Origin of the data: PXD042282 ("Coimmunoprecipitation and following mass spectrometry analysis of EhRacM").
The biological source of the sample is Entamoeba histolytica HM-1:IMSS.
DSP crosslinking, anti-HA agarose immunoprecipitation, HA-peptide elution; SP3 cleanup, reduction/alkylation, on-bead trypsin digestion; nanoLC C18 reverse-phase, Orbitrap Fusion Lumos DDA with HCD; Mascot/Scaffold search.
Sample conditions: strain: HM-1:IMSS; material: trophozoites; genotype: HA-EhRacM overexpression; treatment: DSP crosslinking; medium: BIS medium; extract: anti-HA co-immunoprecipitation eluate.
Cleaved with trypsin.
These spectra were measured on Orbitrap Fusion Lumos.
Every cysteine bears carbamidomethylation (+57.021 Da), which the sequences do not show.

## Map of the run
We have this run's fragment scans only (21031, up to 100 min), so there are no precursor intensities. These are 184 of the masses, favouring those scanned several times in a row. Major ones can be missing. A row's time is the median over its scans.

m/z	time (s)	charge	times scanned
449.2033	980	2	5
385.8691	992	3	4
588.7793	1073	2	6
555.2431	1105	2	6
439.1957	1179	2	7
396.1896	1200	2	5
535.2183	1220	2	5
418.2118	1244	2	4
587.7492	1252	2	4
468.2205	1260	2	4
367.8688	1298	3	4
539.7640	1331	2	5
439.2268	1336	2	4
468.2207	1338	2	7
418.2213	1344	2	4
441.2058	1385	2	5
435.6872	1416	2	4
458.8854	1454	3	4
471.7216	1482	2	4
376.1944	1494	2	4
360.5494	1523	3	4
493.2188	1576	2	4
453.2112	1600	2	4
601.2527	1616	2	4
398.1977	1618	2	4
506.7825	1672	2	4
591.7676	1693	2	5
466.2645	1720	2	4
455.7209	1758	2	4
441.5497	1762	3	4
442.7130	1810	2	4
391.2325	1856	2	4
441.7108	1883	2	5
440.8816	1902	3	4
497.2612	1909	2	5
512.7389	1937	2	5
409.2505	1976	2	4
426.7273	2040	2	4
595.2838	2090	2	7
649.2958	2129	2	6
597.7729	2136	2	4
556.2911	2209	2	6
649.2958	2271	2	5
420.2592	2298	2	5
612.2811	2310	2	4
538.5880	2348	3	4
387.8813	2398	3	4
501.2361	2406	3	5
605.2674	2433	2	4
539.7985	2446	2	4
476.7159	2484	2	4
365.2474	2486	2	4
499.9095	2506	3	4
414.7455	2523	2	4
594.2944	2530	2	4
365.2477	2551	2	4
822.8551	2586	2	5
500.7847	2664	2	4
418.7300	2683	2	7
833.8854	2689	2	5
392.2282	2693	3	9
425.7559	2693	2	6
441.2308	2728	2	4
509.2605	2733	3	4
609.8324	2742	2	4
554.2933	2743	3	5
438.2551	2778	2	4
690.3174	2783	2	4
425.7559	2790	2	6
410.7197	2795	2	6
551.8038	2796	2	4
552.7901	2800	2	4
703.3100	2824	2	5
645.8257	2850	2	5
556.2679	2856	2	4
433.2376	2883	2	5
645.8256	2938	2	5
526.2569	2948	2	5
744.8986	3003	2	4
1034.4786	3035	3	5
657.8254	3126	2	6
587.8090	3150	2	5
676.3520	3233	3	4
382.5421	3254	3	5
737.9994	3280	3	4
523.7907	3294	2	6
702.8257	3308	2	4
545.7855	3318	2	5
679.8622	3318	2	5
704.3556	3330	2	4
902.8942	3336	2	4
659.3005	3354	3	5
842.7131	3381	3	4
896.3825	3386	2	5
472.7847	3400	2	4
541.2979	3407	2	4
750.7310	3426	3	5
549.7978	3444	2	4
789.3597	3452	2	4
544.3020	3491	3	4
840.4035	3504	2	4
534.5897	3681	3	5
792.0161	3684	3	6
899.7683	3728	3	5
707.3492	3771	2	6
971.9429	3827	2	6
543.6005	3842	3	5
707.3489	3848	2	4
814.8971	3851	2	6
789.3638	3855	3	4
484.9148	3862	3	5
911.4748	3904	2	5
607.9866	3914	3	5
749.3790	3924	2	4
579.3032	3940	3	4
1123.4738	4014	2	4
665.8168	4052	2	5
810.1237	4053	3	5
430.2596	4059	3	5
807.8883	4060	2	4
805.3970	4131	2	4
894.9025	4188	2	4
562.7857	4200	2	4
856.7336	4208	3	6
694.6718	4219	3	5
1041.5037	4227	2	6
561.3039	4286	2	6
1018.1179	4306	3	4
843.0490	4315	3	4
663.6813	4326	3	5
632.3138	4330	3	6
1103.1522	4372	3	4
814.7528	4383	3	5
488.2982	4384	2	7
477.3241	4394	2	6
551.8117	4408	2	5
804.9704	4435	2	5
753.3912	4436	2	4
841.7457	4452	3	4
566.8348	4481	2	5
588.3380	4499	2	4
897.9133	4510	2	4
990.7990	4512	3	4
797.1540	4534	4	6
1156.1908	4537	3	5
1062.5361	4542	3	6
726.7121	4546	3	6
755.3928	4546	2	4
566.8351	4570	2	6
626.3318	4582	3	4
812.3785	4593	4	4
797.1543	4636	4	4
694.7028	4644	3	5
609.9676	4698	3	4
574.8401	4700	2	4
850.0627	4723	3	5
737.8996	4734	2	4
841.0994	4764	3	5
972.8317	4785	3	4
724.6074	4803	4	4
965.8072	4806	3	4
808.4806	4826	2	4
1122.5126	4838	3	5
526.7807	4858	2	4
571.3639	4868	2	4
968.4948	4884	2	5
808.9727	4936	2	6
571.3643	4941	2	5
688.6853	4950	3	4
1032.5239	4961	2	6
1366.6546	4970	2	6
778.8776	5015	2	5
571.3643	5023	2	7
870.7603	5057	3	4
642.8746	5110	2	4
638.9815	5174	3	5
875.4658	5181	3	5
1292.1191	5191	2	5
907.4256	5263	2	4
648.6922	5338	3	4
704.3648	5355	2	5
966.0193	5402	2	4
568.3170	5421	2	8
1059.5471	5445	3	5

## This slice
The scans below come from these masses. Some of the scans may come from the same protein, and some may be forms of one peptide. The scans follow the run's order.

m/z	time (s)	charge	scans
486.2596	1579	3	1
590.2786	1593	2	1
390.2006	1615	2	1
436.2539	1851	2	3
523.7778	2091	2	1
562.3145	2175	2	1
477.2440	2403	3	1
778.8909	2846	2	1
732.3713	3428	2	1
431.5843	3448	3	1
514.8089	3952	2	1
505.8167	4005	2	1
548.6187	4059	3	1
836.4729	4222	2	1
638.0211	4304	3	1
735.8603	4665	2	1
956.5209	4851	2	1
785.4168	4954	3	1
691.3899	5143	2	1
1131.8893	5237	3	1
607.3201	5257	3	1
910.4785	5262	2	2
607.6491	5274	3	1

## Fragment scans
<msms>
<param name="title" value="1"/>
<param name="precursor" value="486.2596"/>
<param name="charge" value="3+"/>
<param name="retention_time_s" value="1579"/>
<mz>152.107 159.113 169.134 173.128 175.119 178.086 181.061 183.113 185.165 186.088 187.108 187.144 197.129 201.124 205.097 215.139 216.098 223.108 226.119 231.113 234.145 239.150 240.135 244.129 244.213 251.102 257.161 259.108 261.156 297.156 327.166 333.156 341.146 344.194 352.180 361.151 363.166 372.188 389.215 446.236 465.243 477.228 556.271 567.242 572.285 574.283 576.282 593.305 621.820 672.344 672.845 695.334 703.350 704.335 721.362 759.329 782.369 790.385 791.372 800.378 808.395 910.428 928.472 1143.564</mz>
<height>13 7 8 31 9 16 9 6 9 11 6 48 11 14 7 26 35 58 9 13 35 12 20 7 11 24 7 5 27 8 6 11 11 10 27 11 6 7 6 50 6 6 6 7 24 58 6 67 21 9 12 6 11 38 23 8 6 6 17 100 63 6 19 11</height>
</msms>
Leading candidate: LTVSQKPEPQDSK (secure)
Fragment ions: 187.144 [a2] | 197.129 [b2-H2O] | 215.139 [b2] | 234.145 [y2] | 341.146 [PQD internal] | 344.194 [SQK internal] | 477.228 [y4] | 556.271 [y5-H2O] | 567.242 [PEPQD internal] | 572.285 [y10++] | 574.283 [y5] | 621.820 [y11++] | 672.344 [y12++] | 672.845 [y12++ isotope] | 782.369 [y7-H2O] | 800.378 [y7] | 928.472 [y8] | 1143.564 [y10]
Probably mixed in: YSQFGQNK, 2+, precursor 486.23. Ions: 251.102 [b2] | 261.156 [y2] | 389.215 [y3] | 446.236 [y4] | 593.305 [y5] | 721.362 [y6] | 808.395 [y7]

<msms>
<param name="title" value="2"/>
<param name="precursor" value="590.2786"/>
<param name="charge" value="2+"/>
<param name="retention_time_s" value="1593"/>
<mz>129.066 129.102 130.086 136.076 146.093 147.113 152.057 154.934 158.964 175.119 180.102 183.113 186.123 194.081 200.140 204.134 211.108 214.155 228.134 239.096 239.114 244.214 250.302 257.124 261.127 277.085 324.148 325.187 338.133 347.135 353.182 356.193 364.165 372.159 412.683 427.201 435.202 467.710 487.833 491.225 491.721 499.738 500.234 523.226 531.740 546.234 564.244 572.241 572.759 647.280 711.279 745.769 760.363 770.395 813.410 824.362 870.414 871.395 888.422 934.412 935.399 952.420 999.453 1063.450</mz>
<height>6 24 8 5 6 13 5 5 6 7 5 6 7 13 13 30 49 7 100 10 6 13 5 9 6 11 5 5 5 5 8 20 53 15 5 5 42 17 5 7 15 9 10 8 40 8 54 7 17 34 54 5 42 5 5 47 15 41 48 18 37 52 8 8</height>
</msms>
Leading candidate: VQQLM[Oxidation]EACGK (secure)
Fragment ions: 129.102 [y1-H2O] | 130.086 [y1-NH3] | 147.113 [y1] | 186.123 [y2-H2O] | 200.140 [a2] | 204.134 [y2] | 211.108 [b2-NH3] | 228.134 [b2] | 257.124 [QQ internal] | 261.127 [LM[Oxidation] internal] | 277.085 [M[Oxidation]E internal] | 347.135 [y3-NH3] | 356.193 [b3] | 364.165 [y3] | 412.683 [y7++] | 435.202 [y4] | 467.710 [y8-H2O++] | 531.740 [y9-H2O++] | 546.234 [y5-H2O] | 564.244 [y5] | 647.280 [y6-CH4SO] | 711.279 [y6] | 760.363 [y7-CH4SO] | 824.362 [y7] | 888.422 [y8-CH4SO] | 934.412 [y8-H2O] | 935.399 [y8-NH3] | 952.420 [y8] | 1063.450 [y9-NH3]

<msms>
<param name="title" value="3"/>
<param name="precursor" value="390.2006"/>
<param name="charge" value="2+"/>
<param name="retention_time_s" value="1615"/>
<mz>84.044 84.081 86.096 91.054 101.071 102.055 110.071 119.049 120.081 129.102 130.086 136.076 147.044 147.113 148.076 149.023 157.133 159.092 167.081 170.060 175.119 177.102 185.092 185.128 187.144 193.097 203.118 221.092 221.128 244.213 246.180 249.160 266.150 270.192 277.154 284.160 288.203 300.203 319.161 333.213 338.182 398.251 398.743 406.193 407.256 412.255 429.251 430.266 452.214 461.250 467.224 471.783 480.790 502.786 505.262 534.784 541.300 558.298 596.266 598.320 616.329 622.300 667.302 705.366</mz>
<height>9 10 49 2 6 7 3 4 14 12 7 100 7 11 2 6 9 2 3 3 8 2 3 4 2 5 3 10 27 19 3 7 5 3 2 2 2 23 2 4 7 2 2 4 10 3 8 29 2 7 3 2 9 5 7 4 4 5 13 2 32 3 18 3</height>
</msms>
Leading candidate: YGEPSVK (secure)
Fragment ions: 84.044 [immonium E-H2O] | 84.081 [immonium K-NH3] | 102.055 [immonium E] | 129.102 [y1-H2O] | 130.086 [y1-NH3] | 136.076 [immonium Y] | 147.113 [y1] | 193.097 [a2] | 221.092 [b2] | 246.180 [y2] | 266.150 [PSV-H2O internal] | 284.160 [PSV internal] | 333.213 [y3] | 412.255 [y4-H2O] | 430.266 [y4] | 541.300 [y5-H2O] | 598.320 [y6-H2O] | 616.329 [y6]

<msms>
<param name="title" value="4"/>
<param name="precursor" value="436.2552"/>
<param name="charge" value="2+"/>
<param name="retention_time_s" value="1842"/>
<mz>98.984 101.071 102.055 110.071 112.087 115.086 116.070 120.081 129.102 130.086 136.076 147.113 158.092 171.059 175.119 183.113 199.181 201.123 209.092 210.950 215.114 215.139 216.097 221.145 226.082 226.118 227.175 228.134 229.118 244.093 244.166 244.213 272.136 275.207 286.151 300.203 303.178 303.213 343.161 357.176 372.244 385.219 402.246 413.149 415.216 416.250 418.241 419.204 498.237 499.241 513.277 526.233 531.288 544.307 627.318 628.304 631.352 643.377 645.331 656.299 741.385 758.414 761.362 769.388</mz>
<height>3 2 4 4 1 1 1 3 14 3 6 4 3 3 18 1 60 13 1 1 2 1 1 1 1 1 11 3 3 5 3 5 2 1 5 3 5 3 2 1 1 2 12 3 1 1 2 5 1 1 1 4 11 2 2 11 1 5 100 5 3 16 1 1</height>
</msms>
Leading candidate: LINEVQR (secure)
Fragment ions: 101.071 [immonium Q] | 102.055 [immonium E] | 112.087 [immonium R-NH3] | 158.092 [y1-NH3] | 175.119 [y1] | 199.181 [a2] | 201.123 [EV-CO internal] | 216.097 [NE-CO internal] | 226.082 [NE-H2O internal] | 227.175 [b2] | 228.134 [IN internal] | 229.118 [EV internal] | 244.093 [NE internal] | 286.151 [y2-NH3] | 303.178 [y2] | 343.161 [NEV internal] | 357.176 [INE internal] | 385.219 [y3-NH3] | 402.246 [y3] | 513.277 [y4-H2O] | 531.288 [y4] | 627.318 [y5-H2O] | 628.304 [y5-NH3] | 645.331 [y5] | 741.385 [y6-NH3] | 758.414 [y6]

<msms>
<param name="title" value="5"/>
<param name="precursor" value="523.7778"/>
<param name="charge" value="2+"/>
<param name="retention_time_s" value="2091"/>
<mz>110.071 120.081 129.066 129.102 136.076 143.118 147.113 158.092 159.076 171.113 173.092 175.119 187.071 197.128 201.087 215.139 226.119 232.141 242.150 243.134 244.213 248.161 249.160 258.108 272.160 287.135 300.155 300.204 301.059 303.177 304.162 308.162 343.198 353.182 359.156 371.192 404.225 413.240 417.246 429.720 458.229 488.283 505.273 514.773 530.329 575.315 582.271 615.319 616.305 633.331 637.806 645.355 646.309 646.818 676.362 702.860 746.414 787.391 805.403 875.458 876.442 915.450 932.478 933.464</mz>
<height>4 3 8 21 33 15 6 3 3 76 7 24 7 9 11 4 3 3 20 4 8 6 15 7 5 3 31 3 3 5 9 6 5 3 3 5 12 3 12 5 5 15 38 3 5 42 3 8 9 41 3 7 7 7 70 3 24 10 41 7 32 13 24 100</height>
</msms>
Leading candidate: LGAETSAIER (secure)
Fragment ions: 129.066 [GA internal] | 143.118 [a2] | 158.092 [y1-NH3] | 159.076 [SA internal] | 171.113 [b2] | 173.092 [AE-CO internal] | 175.119 [y1] | 201.087 [AE internal] | 215.139 [IE-CO internal] | 242.150 [b3] | 243.134 [IE internal] | 258.108 [GAE internal] | 272.160 [SAI internal] | 287.135 [y2-NH3] | 304.162 [y2] | 343.198 [a4] | 353.182 [b4-H2O] | 359.156 [GAET internal] | 371.192 [b4] | 417.246 [y3] | 429.720 [y8-H2O++] | 458.229 [y9-H2O++] | 488.283 [y4] | 514.773 [precursor-H2O++] | 575.315 [y5] | 676.362 [y6] | 787.391 [y7-H2O] | 805.403 [y7] | 876.442 [y8] | 915.450 [y9-H2O] | 933.464 [y9]

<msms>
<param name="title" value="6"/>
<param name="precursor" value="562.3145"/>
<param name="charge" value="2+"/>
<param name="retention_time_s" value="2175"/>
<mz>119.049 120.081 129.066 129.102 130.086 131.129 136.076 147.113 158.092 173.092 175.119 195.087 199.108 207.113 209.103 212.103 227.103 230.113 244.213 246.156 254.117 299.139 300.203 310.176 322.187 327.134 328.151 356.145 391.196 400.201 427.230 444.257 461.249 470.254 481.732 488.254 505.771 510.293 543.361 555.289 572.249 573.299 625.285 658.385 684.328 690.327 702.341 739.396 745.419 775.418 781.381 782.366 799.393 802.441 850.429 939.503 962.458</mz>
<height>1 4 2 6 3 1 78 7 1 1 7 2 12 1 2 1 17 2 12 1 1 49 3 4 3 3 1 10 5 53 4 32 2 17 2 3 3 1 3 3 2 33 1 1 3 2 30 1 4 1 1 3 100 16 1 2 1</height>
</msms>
Leading candidate: LAHGSDLIAAR (probable)
Fragment ions: 158.092 [y1-NH3] | 175.119 [y1] | 246.156 [y2] | 322.187 [b3] | 461.249 [y9-H2O++] | 470.254 [y9++] | 505.771 [y10++] | 543.361 [y5] | 658.385 [y6] | 745.419 [y7] | 802.441 [y8] | 939.503 [y9]
Probably mixed in: YYPEEPTAR, 2+, precursor 563.26. Ions: 327.134 [b2] | 444.257 [y4] | 573.299 [y5] | 702.341 [y6] | 799.393 [y7] | 962.458 [y8]

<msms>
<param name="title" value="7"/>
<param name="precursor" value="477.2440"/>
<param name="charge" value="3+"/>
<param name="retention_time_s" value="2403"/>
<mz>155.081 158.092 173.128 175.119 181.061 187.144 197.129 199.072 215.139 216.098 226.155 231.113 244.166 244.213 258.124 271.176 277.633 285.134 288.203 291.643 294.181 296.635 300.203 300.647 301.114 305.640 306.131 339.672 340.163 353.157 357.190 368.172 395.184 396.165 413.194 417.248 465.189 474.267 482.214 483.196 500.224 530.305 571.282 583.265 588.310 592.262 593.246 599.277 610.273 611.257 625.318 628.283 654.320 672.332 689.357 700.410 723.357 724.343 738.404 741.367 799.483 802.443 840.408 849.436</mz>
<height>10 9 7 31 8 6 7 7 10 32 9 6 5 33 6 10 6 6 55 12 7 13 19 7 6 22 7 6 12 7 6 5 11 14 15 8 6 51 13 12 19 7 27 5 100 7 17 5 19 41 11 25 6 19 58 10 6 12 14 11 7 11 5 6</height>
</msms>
Leading candidate: QFHSQLTNGELR (secure)
Fragment ions: 158.092 [y1-NH3] | 175.119 [y1] | 187.144 [LT-CO internal] | 197.129 [LT-H2O internal] | 215.139 [LT internal] | 216.098 [SQ internal] | 258.124 [b2-H2O] | 271.176 [y2-NH3] | 285.134 [FH internal] | 288.203 [y2] | 301.114 [NGE internal] | 305.640 [b5-H2O++] | 306.131 [b5-NH3++] | 353.157 [HSQ internal] | 395.184 [b3-H2O] | 396.165 [b3-NH3] | 413.194 [b3] | 417.248 [y3] | 474.267 [y4] | 482.214 [b4-H2O] | 483.196 [b4-NH3] | 500.224 [b4] | 571.282 [y5-NH3] | 588.310 [y5] | 610.273 [b5-H2O] | 611.257 [b5-NH3] | 628.283 [b5] | 672.332 [y6-NH3] | 689.357 [y6] | 723.357 [b6-H2O] | 724.343 [b6-NH3] | 741.367 [b6] | 802.443 [y7]

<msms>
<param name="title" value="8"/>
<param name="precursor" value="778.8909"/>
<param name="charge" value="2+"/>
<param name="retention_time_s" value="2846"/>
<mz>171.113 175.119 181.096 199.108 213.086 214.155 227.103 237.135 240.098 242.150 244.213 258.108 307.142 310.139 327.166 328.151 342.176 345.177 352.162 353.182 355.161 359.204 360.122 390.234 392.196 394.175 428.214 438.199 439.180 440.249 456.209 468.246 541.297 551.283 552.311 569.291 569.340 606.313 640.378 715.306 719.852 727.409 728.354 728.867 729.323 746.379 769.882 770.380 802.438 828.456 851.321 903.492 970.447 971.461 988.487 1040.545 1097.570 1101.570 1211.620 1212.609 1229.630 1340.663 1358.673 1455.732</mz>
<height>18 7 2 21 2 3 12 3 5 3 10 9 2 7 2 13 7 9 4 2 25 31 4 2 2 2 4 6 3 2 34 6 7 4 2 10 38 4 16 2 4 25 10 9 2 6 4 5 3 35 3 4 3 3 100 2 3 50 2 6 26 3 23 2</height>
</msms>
Leading candidate: TPEQICTSAPLPSR (secure)
Fragment ions: 171.113 [a2] | 175.119 [y1] | 181.096 [b2-H2O] | 199.108 [b2] | 214.155 [QI-CO internal] | 227.103 [PE internal] | 240.098 [EQ-H2O internal] | 242.150 [QI internal] | 258.108 [EQ internal] | 310.139 [b3-H2O] | 328.151 [b3] | 342.176 [y3-NH3] | 355.161 [PEQ internal] | 359.204 [y3] | 428.214 [a4] | 438.199 [b4-H2O] | 439.180 [b4-NH3] | 456.209 [b4] | 468.246 [PEQI internal] | 541.297 [a5] | 552.311 [y5-NH3] | 569.291 [b5] | 569.340 [y5] | 606.313 [y11-H2O++] | 640.378 [y6] | 719.852 [y13-NH3++] | 727.409 [y7] | 729.323 [b6] | 769.882 [precursor-H2O++] | 770.380 [precursor-NH3++] | 828.456 [y8] | 971.461 [y9-NH3] | 988.487 [y9] | 1101.570 [y10] | 1211.620 [y11-H2O] | 1212.609 [y11-NH3] | 1229.630 [y11] | 1340.663 [y12-H2O] | 1358.673 [y12] | 1455.732 [y13]

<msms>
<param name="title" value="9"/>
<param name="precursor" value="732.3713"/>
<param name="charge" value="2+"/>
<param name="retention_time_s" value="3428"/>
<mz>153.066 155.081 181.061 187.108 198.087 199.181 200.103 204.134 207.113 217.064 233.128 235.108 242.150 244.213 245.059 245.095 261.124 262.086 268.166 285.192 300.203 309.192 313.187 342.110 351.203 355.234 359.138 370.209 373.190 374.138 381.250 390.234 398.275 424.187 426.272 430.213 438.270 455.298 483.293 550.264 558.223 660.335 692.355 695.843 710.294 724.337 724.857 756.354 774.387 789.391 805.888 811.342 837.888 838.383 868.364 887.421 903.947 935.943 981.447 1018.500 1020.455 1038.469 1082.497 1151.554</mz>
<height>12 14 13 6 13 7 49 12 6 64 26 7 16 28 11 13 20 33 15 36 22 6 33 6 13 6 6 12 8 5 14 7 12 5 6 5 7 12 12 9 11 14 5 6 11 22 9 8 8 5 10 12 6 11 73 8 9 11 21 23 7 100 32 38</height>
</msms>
Leading candidate: AGALLGIGTCCSGVK (secure)
Fragment ions: 200.103 [b3] | 242.150 [GAL internal] | 285.192 [y3-H2O] | 313.187 [b4] | 355.234 [GALL internal] | 390.234 [y4] | 398.275 [a5] | 426.272 [b5] | 455.298 [a6] | 483.293 [b6] | 550.264 [y5] | 710.294 [y6] | 811.342 [y7] | 868.364 [y8] | 981.447 [y9] | 1020.455 [y10-H2O] | 1038.469 [y10] | 1151.554 [y11]

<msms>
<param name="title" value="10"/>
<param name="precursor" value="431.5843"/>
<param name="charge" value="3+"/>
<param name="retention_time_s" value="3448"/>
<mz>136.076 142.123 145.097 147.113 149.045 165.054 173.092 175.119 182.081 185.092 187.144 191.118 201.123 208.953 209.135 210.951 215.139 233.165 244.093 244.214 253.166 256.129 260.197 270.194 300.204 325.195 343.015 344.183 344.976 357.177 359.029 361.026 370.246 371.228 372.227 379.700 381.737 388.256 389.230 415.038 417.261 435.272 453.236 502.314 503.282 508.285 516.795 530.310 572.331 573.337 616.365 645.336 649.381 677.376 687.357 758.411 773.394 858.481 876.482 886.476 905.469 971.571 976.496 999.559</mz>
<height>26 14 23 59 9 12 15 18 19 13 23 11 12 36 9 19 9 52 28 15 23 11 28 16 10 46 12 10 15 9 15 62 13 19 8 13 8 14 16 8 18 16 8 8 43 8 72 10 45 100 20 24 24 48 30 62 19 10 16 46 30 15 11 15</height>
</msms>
Leading candidate: FIRPYLDQLK (secure)
Fragment ions: 136.076 [immonium Y] | 147.113 [y1] | 209.135 [b3++] | 233.165 [a2] | 260.197 [y2] | 357.177 [LDQ internal] | 370.246 [y3-H2O] | 371.228 [y3-NH3] | 388.256 [y3] | 417.261 [b3] | 503.282 [y4] | 508.285 [y8-NH3++] | 516.795 [y8++] | 530.310 [IRPY internal] | 573.337 [y9++] | 616.365 [y5] | 649.381 [a5] | 677.376 [b5] | 876.482 [y7]

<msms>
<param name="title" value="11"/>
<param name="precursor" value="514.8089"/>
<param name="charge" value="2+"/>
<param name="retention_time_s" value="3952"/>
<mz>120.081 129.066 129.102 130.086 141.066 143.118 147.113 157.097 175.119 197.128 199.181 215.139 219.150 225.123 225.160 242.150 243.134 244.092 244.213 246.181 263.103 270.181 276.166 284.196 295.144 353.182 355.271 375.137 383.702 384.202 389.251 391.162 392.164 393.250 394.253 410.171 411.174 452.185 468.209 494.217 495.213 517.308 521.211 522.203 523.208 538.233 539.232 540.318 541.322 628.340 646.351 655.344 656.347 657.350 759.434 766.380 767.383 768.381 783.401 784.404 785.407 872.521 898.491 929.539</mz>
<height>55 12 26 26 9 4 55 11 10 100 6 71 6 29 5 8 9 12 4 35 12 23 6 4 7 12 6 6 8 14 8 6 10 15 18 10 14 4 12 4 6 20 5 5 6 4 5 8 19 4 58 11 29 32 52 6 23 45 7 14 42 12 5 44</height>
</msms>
Leading candidate: VGLLEQLTR (secure)
Fragment ions: 129.102 [a2] | 157.097 [b2] | 175.119 [y1] | 270.181 [b3] | 276.166 [y2] | 284.196 [GLL internal] | 389.251 [y3] | 517.308 [y4] | 628.340 [y5-H2O] | 646.351 [y5] | 759.434 [y6] | 872.521 [y7] | 929.539 [y8]
Probably mixed in: ELQDFFVK, 2+, precursor 513.27. Ions: 147.113 [y1] | 243.134 [b2] | 246.181 [y2] | 393.250 [y3] | 540.318 [y4] | 655.344 [y5] | 783.401 [y6]

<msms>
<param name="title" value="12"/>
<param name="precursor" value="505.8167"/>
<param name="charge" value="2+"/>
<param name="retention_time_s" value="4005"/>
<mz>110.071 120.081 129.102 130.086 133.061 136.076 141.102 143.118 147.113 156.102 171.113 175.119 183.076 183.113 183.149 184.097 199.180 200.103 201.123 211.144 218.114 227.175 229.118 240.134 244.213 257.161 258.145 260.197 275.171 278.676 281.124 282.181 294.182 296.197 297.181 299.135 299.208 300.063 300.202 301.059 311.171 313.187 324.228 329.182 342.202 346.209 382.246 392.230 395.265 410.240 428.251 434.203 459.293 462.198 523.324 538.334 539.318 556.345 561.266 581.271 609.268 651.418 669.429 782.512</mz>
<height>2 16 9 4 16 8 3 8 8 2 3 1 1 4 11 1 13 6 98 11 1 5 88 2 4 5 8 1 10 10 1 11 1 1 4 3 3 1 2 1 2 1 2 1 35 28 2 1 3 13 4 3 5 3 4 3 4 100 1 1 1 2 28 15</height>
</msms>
Leading candidate: DLLIPIAQK (secure)
Fragment ions: 129.102 [y1-H2O] | 130.086 [y1-NH3] | 147.113 [y1] | 183.149 [IP-CO internal] | 199.180 [LL-CO internal] | 200.103 [AQ internal] | 201.123 [a2] | 211.144 [IP internal] | 227.175 [LL internal] | 229.118 [b2] | 257.161 [y2-H2O] | 258.145 [y2-NH3] | 275.171 [y2] | 278.676 [y5++] | 282.181 [PIA internal] | 313.187 [IAQ internal] | 324.228 [LIP internal] | 329.182 [y3-NH3] | 342.202 [b3] | 346.209 [y3] | 395.265 [IPIA internal] | 410.240 [PIAQ internal] | 459.293 [y4] | 539.318 [y5-NH3] | 556.345 [y5] | 669.429 [y6] | 782.512 [y7]

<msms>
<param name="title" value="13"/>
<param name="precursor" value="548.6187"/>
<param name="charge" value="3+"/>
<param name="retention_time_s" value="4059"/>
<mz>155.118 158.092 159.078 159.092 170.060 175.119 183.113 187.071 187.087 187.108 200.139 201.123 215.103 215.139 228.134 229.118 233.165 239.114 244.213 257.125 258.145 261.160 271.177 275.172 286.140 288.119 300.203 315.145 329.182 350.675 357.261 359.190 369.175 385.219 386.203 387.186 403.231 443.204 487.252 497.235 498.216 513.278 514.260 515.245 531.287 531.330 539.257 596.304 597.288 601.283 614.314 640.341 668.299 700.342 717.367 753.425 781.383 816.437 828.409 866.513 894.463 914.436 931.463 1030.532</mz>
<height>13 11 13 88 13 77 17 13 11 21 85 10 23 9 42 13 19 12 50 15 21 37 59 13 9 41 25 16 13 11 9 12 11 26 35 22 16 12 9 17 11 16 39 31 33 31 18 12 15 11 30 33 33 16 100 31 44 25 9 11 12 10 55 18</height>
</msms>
Leading candidate: NLTGEVVDVWQQQK (secure)
Fragment ions: 159.078 [TG internal] | 159.092 [immonium W] | 187.071 [GE internal] | 187.108 [VD-CO internal] | 200.139 [a2] | 201.123 [EV-CO internal] | 215.103 [VD internal] | 215.139 [LT internal] | 228.134 [b2] | 229.118 [EV internal] | 257.125 [QQ internal] | 258.145 [y2-NH3] | 275.172 [y2] | 286.140 [GEV internal] | 288.119 [TGE internal] | 315.145 [WQ internal] | 329.182 [b3] | 350.675 [y5-NH3++] | 359.190 [y5++] | 369.175 [b4-NH3] | 385.219 [y3-H2O] | 386.203 [b4] | 387.186 [TGEV internal] | 403.231 [y3] | 443.204 [WQQ internal] | 487.252 [a5] | 497.235 [b5-H2O] | 498.216 [b5-NH3] | 513.278 [y4-H2O] | 514.260 [y4-NH3] | 515.245 [b5] | 531.287 [y4] | 596.304 [b6-H2O] | 597.288 [b6-NH3] | 614.314 [b6] | 700.342 [y5-NH3] | 717.367 [y5] | 816.437 [y6] | 828.409 [b8] | 914.436 [y7-NH3] | 931.463 [y7] | 1030.532 [y8]

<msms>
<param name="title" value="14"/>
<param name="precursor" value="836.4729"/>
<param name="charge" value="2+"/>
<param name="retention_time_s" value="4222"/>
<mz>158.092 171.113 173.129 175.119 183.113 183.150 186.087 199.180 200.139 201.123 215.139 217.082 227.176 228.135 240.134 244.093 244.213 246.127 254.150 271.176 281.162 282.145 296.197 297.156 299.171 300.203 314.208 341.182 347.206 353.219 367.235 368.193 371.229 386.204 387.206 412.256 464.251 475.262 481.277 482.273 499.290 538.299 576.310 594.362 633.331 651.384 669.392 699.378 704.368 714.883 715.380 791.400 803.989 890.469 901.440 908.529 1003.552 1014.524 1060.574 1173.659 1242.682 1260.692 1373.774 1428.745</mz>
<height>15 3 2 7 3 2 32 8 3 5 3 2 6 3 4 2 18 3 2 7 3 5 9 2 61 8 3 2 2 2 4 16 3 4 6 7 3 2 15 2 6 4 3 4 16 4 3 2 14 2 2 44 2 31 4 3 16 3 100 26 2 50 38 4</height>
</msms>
Leading candidate: NAILSIGLVSAGTQATR (secure)
Fragment ions: 158.092 [a2] | 171.113 [IG internal] | 173.129 [LS-CO internal] | 175.119 [y1] | 183.113 [LS-H2O internal] | 186.087 [b2] | 199.180 [IL-CO internal] | 201.123 [LS internal] | 227.176 [IL internal] | 271.176 [a3] | 281.162 [b3-H2O] | 282.145 [b3-NH3] | 296.197 [ILS-H2O internal] | 299.171 [b3] | 314.208 [ILS internal] | 347.206 [y3] | 371.229 [LSIG internal] | 412.256 [b4] | 475.262 [y4] | 481.277 [b5-H2O] | 499.290 [b5] | 576.310 [y5] | 594.362 [b6-H2O] | 633.331 [y6] | 651.384 [b7-H2O] | 669.392 [b7] | 704.368 [y7] | 791.400 [y8] | 890.469 [y9] | 1003.552 [y10] | 1060.574 [y11] | 1173.659 [y12] | 1242.682 [y13-H2O] | 1260.692 [y13] | 1373.774 [y14]

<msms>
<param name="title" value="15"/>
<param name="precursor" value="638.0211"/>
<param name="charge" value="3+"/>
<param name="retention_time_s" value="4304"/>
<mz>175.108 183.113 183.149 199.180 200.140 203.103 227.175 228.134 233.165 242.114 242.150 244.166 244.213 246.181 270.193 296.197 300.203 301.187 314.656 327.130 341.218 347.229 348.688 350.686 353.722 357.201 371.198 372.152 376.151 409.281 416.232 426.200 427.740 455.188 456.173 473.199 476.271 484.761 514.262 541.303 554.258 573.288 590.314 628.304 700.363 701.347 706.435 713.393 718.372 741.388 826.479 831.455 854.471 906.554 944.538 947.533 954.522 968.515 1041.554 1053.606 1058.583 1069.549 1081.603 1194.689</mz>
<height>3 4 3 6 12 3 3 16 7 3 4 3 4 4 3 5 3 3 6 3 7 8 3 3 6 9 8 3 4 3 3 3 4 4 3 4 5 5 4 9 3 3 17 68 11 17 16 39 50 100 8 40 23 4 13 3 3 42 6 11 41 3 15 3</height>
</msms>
Leading candidate: IRDENIINLIQNETVK (secure)
Fragment ions: 199.180 [II-CO internal] | 200.140 [NI-CO internal] | 227.175 [II internal] | 228.134 [NI internal] | 242.150 [IQ internal] | 246.181 [y2] | 270.193 [b2] | 314.656 [b5++] | 341.218 [NII internal] | 347.229 [y3] | 350.686 [y6-H2O++] | 371.198 [b6++] | 372.152 [QNE internal] | 416.232 [y7++] | 427.740 [b7++] | 473.199 [QNET internal] | 476.271 [y4] | 484.761 [b8++] | 514.262 [b4] | 541.303 [b9++] | 573.288 [y5-NH3] | 590.314 [y5] | 628.304 [b5] | 700.363 [y6-H2O] | 701.347 [y6-NH3] | 713.393 [a6] | 718.372 [y6] | 741.388 [b6] | 826.479 [a7] | 831.455 [y7] | 854.471 [b7] | 944.538 [y8] | 968.515 [b8] | 1041.554 [y9-NH3] | 1053.606 [a9] | 1058.583 [y9] | 1081.603 [b9] | 1194.689 [b10]

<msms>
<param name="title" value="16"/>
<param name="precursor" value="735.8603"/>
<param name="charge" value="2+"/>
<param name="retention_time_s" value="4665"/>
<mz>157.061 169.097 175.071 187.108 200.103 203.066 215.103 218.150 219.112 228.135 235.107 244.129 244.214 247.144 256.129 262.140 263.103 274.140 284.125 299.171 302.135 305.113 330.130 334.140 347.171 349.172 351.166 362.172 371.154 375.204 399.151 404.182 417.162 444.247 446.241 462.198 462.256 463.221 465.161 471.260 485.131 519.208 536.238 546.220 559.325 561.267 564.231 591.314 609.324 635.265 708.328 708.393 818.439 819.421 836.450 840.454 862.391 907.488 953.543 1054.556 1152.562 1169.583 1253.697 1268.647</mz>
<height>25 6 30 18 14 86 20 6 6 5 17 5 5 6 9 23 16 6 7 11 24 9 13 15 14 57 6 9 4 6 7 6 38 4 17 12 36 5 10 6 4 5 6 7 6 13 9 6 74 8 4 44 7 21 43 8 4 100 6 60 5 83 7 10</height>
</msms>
Leading candidate: SDVDFAQVFLSDK (secure)
Fragment ions: 175.071 [a2] | 187.108 [DV-CO internal] | 200.103 [AQ internal] | 203.066 [b2] | 215.103 [DV internal] | 219.112 [FA internal] | 228.135 [QV internal] | 235.107 [DF-CO internal] | 244.129 [y2-H2O] | 247.144 [VF internal] | 262.140 [y2] | 263.103 [DF internal] | 274.140 [a3] | 284.125 [b3-H2O] | 299.171 [AQV internal] | 302.135 [b3] | 330.130 [DVD internal] | 334.140 [DFA internal] | 347.171 [FAQ internal] | 349.172 [y3] | 362.172 [VDF internal] | 375.204 [QVF internal] | 399.151 [b4-H2O] | 417.162 [b4] | 444.247 [y4-H2O] | 446.241 [FAQV internal] | 462.198 [DFAQ internal] | 462.256 [y4] | 463.221 [FLSD internal] | 536.238 [a5] | 546.220 [b5-H2O] | 564.231 [b5] | 591.314 [y5-H2O] | 609.324 [y5] | 635.265 [b6] | 708.393 [y6] | 818.439 [y7-H2O] | 819.421 [y7-NH3] | 836.450 [y7] | 862.391 [b8] | 907.488 [y8] | 1054.556 [y9] | 1152.562 [y10-NH3] | 1169.583 [y10] | 1268.647 [y11]

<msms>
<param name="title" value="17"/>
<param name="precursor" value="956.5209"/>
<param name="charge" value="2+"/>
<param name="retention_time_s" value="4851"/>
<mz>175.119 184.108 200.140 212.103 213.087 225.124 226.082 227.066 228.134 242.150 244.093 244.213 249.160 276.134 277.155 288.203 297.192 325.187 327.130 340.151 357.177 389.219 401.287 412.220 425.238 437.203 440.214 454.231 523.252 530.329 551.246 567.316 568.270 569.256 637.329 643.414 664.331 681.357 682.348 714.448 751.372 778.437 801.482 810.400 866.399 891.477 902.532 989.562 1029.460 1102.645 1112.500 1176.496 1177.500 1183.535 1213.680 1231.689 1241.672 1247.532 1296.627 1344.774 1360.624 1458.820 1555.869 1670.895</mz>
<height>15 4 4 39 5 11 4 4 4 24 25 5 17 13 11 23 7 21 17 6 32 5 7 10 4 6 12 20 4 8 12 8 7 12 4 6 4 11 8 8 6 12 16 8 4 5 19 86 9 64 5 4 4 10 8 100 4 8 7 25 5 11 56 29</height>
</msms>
Leading candidate: IQDPNIEISTSAIELLR (secure)
Fragment ions: 175.119 [y1] | 184.108 [PN-CO internal] | 200.140 [NI-CO internal] | 212.103 [PN internal] | 213.087 [DP internal] | 225.124 [b2-NH3] | 228.134 [NI internal] | 242.150 [b2] | 244.093 [QD internal] | 288.203 [y2] | 325.187 [PNI internal] | 327.130 [DPN internal] | 340.151 [b3-NH3] | 357.177 [b3] | 401.287 [y3] | 437.203 [b4-NH3] | 440.214 [DPNI internal] | 454.231 [b4] | 530.329 [y4] | 551.246 [b5-NH3] | 567.316 [PNIEI internal] | 568.270 [b5] | 643.414 [y5] | 664.331 [b6-NH3] | 681.357 [b6] | 714.448 [y6] | 778.437 [y14++] | 801.482 [y7] | 810.400 [b7] | 902.532 [y8] | 989.562 [y9] | 1102.645 [y10] | 1213.680 [y11-H2O] | 1231.689 [y11] | 1344.774 [y12] | 1458.820 [y13] | 1555.869 [y14] | 1670.895 [y15]
Probably mixed in: YIFQLAM[Oxidation]YDNSFDIR, 2+, precursor 956.45. Ions: 277.155 [b2] | 637.329 [y5] | 751.372 [y6] | 866.399 [y7] | 1029.460 [y8] | 1176.496 [y9] | 1247.532 [y10] | 1360.624 [y11]

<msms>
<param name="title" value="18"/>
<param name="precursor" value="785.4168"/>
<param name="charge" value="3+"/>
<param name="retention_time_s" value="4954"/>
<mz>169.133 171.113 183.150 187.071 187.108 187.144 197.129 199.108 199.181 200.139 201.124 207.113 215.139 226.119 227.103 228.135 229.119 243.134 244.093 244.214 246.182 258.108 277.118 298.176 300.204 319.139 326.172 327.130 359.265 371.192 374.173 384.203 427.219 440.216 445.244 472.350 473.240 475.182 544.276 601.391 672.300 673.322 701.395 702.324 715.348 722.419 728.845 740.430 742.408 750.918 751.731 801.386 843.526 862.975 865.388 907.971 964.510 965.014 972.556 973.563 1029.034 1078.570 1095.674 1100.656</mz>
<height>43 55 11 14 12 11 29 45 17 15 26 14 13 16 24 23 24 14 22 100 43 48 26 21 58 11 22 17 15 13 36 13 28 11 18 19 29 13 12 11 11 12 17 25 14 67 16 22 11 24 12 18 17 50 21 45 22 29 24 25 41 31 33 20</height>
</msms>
Leading candidate: TPVEINEDDQLKEEIELLVK (secure)
Fragment ions: 171.113 [a2] | 199.108 [b2] | 246.182 [y2] | 298.176 [b3] | 326.172 [PVE internal] | 359.265 [y3] | 427.219 [b4] | 472.350 [y4] | 601.391 [y5] | 751.731 [y19+++] | 843.526 [y7] | 907.971 [y15++] | 964.510 [y16++] | 965.014 [y16++ isotope] | 972.556 [y8] | 973.563 [y8 isotope] | 1029.034 [y17++] | 1078.570 [y18++] | 1100.656 [y9]

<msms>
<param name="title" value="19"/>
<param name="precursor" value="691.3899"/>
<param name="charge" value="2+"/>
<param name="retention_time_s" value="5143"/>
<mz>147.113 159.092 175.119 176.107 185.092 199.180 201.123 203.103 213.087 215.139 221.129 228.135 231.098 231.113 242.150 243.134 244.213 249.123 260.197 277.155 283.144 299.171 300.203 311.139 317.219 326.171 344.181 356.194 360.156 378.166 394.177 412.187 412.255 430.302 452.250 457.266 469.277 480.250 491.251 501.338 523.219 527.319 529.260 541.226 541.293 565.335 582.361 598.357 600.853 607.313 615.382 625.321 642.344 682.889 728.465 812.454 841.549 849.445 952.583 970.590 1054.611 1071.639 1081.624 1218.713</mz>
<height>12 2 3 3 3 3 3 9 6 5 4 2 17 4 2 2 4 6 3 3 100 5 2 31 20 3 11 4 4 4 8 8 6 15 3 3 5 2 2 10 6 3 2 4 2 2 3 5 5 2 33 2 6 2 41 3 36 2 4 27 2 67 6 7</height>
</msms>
Leading candidate: YFTELINALGLK (secure)
Fragment ions: 147.113 [y1] | 203.103 [TE-CO internal] | 213.087 [TE-H2O internal] | 215.139 [EL-CO internal] | 221.129 [FT-CO internal] | 228.135 [IN internal] | 231.098 [TE internal] | 231.113 [FT-H2O internal] | 242.150 [ALG internal] | 243.134 [EL internal] | 249.123 [FT internal] | 260.197 [y2] | 283.144 [a2] | 299.171 [INA internal] | 311.139 [b2] | 317.219 [y3] | 326.171 [TEL-H2O internal] | 344.181 [TEL internal] | 356.194 [NALG internal] | 360.156 [FTE-H2O internal] | 378.166 [FTE internal] | 394.177 [b3-H2O] | 412.187 [b3] | 412.255 [LINA internal] | 430.302 [y4] | 457.266 [TELI internal] | 491.251 [FTEL internal] | 501.338 [y5] | 523.219 [b4-H2O] | 527.319 [y10-H2O++] | 541.226 [b4] | 598.357 [y6-NH3] | 600.853 [y11-H2O++] | 615.382 [y6] | 728.465 [y7] | 841.549 [y8] | 952.583 [y9-H2O] | 970.590 [y9] | 1054.611 [y10-NH3] | 1071.639 [y10] | 1218.713 [y11]

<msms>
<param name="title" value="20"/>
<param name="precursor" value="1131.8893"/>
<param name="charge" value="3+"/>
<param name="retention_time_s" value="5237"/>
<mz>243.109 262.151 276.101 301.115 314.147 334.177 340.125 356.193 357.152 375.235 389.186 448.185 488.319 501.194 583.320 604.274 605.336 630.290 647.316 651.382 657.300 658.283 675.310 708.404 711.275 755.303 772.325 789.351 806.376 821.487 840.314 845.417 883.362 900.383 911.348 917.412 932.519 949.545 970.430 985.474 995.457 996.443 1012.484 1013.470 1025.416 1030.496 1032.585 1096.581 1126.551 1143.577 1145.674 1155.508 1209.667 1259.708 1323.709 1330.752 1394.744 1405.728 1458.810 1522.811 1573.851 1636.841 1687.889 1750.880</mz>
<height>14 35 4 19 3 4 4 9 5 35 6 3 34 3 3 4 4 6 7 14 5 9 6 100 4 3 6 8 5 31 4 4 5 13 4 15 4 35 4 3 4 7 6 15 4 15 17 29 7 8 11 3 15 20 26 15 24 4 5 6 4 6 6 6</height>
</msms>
Leading candidate: ANDFGGLNQIIEENQNNQANLM[Oxidation]QIGYLLSR (secure)
Fragment ions: 243.109 [NQ internal] | 262.151 [y2] | 276.101 [M[Oxidation]Q internal] | 301.115 [b3] | 314.147 [NQA internal] | 334.177 [IGY internal] | 356.193 [LNQ internal] | 357.152 [NQN internal] | 375.235 [y3] | 389.186 [LM[Oxidation]Q internal] | 448.185 [b4] | 488.319 [y4] | 501.194 [EENQ internal] | 605.336 [y10++] | 647.316 [a7] | 651.382 [y5] | 657.300 [b7-H2O] | 658.283 [b7-NH3] | 675.310 [b7] | 708.404 [y6] | 772.325 [b8-NH3] | 789.351 [b8] | 821.487 [y7] | 900.383 [b9-NH3] | 917.412 [b9] | 932.519 [y8-NH3] | 949.545 [y8] | 1012.484 [b10-H2O] | 1013.470 [b10-NH3] | 1030.496 [b10] | 1032.585 [y9-CH4SO] | 1096.581 [y9] | 1126.551 [b11-NH3] | 1143.577 [b11] | 1145.674 [y10-CH4SO] | 1209.667 [y10] | 1259.708 [y11-CH4SO] | 1323.709 [y11] | 1330.752 [y12-CH4SO] | 1394.744 [y12] | 1458.810 [y13-CH4SO] | 1522.811 [y13] | 1636.841 [y14] | 1750.880 [y15]

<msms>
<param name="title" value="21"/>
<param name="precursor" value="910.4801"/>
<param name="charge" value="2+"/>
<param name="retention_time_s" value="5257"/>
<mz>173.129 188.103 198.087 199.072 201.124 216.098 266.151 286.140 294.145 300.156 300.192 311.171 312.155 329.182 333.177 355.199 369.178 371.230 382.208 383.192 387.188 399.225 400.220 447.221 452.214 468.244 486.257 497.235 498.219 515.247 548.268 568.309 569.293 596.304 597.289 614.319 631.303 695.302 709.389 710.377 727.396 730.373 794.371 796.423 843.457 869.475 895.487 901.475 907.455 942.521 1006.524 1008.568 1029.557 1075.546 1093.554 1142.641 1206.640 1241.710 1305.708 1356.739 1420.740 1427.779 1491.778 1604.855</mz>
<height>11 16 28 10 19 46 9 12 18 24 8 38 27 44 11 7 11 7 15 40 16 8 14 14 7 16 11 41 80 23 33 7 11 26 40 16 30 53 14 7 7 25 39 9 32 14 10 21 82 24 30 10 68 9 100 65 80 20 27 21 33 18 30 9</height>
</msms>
Leading candidate: QSLADVLSVLVM[Oxidation]TNGEK (secure)
Fragment ions: 173.129 [SL-CO internal] | 188.103 [a2] | 198.087 [b2-H2O] | 199.072 [b2-NH3] | 201.124 [SL internal] | 216.098 [b2] | 286.140 [ADV internal] | 300.156 [LAD internal] | 300.192 [VLS internal] | 311.171 [b3-H2O] | 312.155 [b3-NH3] | 329.182 [b3] | 333.177 [y3] | 382.208 [b4-H2O] | 383.192 [b4-NH3] | 387.188 [SLAD internal] | 399.225 [LADV internal] | 400.220 [b4] | 447.221 [y4] | 497.235 [b5-H2O] | 498.219 [b5-NH3] | 515.247 [b5] | 548.268 [y5] | 596.304 [b6-H2O] | 597.289 [b6-NH3] | 614.319 [b6] | 631.303 [y6-CH4SO] | 695.302 [y6] | 709.389 [b7-H2O] | 710.377 [b7-NH3] | 727.396 [b7] | 730.373 [y7-CH4SO] | 794.371 [y7] | 796.423 [b8-H2O] | 843.457 [y8-CH4SO] | 895.487 [b9-H2O] | 901.475 [precursor-H2O++] | 907.455 [y8] | 942.521 [y9-CH4SO] | 1006.524 [y9] | 1008.568 [b10-H2O] | 1029.557 [y10-CH4SO] | 1075.546 [y10-H2O] | 1093.554 [y10] | 1142.641 [y11-CH4SO] | 1206.640 [y11] | 1241.710 [y12-CH4SO] | 1305.708 [y12] | 1356.739 [y13-CH4SO] | 1420.740 [y13] | 1427.779 [y14-CH4SO] | 1491.778 [y14] | 1604.855 [y15]

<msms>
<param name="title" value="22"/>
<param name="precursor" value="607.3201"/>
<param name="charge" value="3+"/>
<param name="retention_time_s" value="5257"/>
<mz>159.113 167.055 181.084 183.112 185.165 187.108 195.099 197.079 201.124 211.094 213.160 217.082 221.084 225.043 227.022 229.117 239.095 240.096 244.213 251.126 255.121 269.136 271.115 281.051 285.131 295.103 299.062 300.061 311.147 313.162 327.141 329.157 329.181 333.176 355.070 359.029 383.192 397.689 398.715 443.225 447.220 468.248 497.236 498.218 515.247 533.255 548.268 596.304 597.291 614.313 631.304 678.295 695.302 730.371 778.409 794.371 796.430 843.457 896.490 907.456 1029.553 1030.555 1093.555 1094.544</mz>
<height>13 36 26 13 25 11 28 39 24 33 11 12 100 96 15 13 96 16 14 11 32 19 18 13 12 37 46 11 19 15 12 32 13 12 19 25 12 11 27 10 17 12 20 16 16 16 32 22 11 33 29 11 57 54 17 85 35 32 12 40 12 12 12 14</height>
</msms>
Same neutral mass as scan 21, in a different charge state and at about the same time. The peaks in common include scan 21's b6, y3, y4, y5, y6, y7, y8 and y10.
Leading candidate: QSLADVLSVLVM[Oxidation]TNGEK (secure)
Fragment ions: 329.181 [b3] | 333.176 [y3] | 383.192 [b4-NH3] | 397.689 [y7++] | 447.220 [y4] | 497.236 [b5-H2O] | 498.218 [b5-NH3] | 515.247 [b5] | 548.268 [y5] | 596.304 [b6-H2O] | 597.291 [b6-NH3] | 614.313 [b6] | 631.304 [y6-CH4SO] | 695.302 [y6] | 730.371 [y7-CH4SO] | 794.371 [y7] | 843.457 [y8-CH4SO] | 907.456 [y8] | 1029.553 [y10-CH4SO] | 1030.555 [y10-CH4SO isotope] | 1093.555 [y10]

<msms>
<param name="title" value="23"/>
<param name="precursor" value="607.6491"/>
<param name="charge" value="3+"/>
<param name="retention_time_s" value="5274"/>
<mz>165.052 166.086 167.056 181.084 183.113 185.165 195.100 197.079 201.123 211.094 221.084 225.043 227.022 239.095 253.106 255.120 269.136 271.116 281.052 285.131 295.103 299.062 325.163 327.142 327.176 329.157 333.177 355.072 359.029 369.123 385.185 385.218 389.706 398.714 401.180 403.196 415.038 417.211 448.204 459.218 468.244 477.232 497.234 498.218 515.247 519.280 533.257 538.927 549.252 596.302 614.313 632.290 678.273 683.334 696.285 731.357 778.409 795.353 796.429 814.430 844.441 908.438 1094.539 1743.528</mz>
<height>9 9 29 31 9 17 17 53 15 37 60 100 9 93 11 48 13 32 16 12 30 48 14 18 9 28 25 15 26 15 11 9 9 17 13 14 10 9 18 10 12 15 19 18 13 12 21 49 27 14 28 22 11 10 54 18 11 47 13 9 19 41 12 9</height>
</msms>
Relative to scan 21, this peptide measures about 0.98 Da heavier. The peaks in common include that scan's b5, b6 and y3. Moved by the same mass: scan 21's y4 to 448.204, y5 to 549.252, y6 to 696.285, y7 to 795.353, y8 to 908.438.
Leading candidate: QSLADVLSVLVM[Oxidation]TN[Deamidated]GEK (secure)
Fragment ions: 333.177 [y3] | 448.204 [y4] | 497.234 [b5-H2O] | 498.218 [b5-NH3] | 515.247 [b5] | 549.252 [y5] | 596.302 [b6-H2O] | 614.313 [b6] | 632.290 [y6-CH4SO] | 678.273 [y6-H2O] | 696.285 [y6] | 731.357 [y7-CH4SO] | 795.353 [y7] | 814.430 [b8] | 844.441 [y8-CH4SO] | 908.438 [y8] | 1094.539 [y10]

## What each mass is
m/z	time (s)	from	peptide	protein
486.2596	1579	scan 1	LTVSQKPEPQDSK	19S cap proteasome S2 subunit (C4MB71)
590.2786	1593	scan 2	VQQLM[Oxidation]EACGK	19S cap proteasome S2 subunit (C4MB71)
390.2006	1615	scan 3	YGEPSVK	19S cap proteasome S2 subunit (C4MB71)
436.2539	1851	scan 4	LINEVQR	19S cap proteasome S2 subunit (C4MB71)
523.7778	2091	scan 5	LGAETSAIER	19S cap proteasome S2 subunit (C4MB71)
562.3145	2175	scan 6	LAHGSDLIAAR	19S cap proteasome S2 subunit (C4MB71)
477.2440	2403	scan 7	QFHSQLTNGELR	19S cap proteasome S2 subunit (C4MB71)
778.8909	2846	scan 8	TPEQICTSAPLPSR	19S cap proteasome S2 subunit (C4MB71)
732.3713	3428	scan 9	AGALLGIGTCCSGVK	19S cap proteasome S2 subunit (C4MB71)
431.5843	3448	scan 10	FIRPYLDQLK	19S cap proteasome S2 subunit (C4MB71)
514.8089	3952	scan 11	VGLLEQLTR	19S cap proteasome S2 subunit (C4MB71)
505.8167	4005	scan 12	DLLIPIAQK	19S cap proteasome S2 subunit (C4MB71)
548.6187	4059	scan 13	NLTGEVVDVWQQQK	19S cap proteasome S2 subunit (C4MB71)
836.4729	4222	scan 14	NAILSIGLVSAGTQATR	19S cap proteasome S2 subunit (C4MB71)
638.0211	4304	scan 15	IRDENIINLIQNETVK	19S cap proteasome S2 subunit (C4MB71)
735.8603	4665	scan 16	SDVDFAQVFLSDK	19S cap proteasome S2 subunit (C4MB71)
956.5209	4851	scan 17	IQDPNIEISTSAIELLR	19S cap proteasome S2 subunit (C4MB71)
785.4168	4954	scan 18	TPVEINEDDQLKEEIELLVK	19S cap proteasome S2 subunit (C4MB71)
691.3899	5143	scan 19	YFTELINALGLK	19S cap proteasome S2 subunit (C4MB71)
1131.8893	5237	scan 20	ANDFGGLNQIIEENQNNQANLM[Oxidation]QIGYLLSR	19S cap proteasome S2 subunit (C4MB71)
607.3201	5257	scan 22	QSLADVLSVLVM[Oxidation]TNGEK	19S cap proteasome S2 subunit (C4MB71)
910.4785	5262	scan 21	QSLADVLSVLVM[Oxidation]TNGEK	19S cap proteasome S2 subunit (C4MB71)
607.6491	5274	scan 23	QSLADVLSVLVM[Oxidation]TN[Deamidated]GEK	19S cap proteasome S2 subunit (C4MB71)

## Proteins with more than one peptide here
- Scans 1, 2, 3, 4, 5, 6, 7, 8, 9, 10, 11, 12, 13, 14, 15, 16, 17, 18, 19, 20, 21, 22 and 23: 21 peptides of 19S cap proteasome S2 subunit (EHI_198010, C4MB71). These scans cover residues 8-27, 29-45, 65-103, 128-150, 232-277, 288-299, 303-329, 400-437, 571-580, 614-627 and 644-680 of its 843 residues.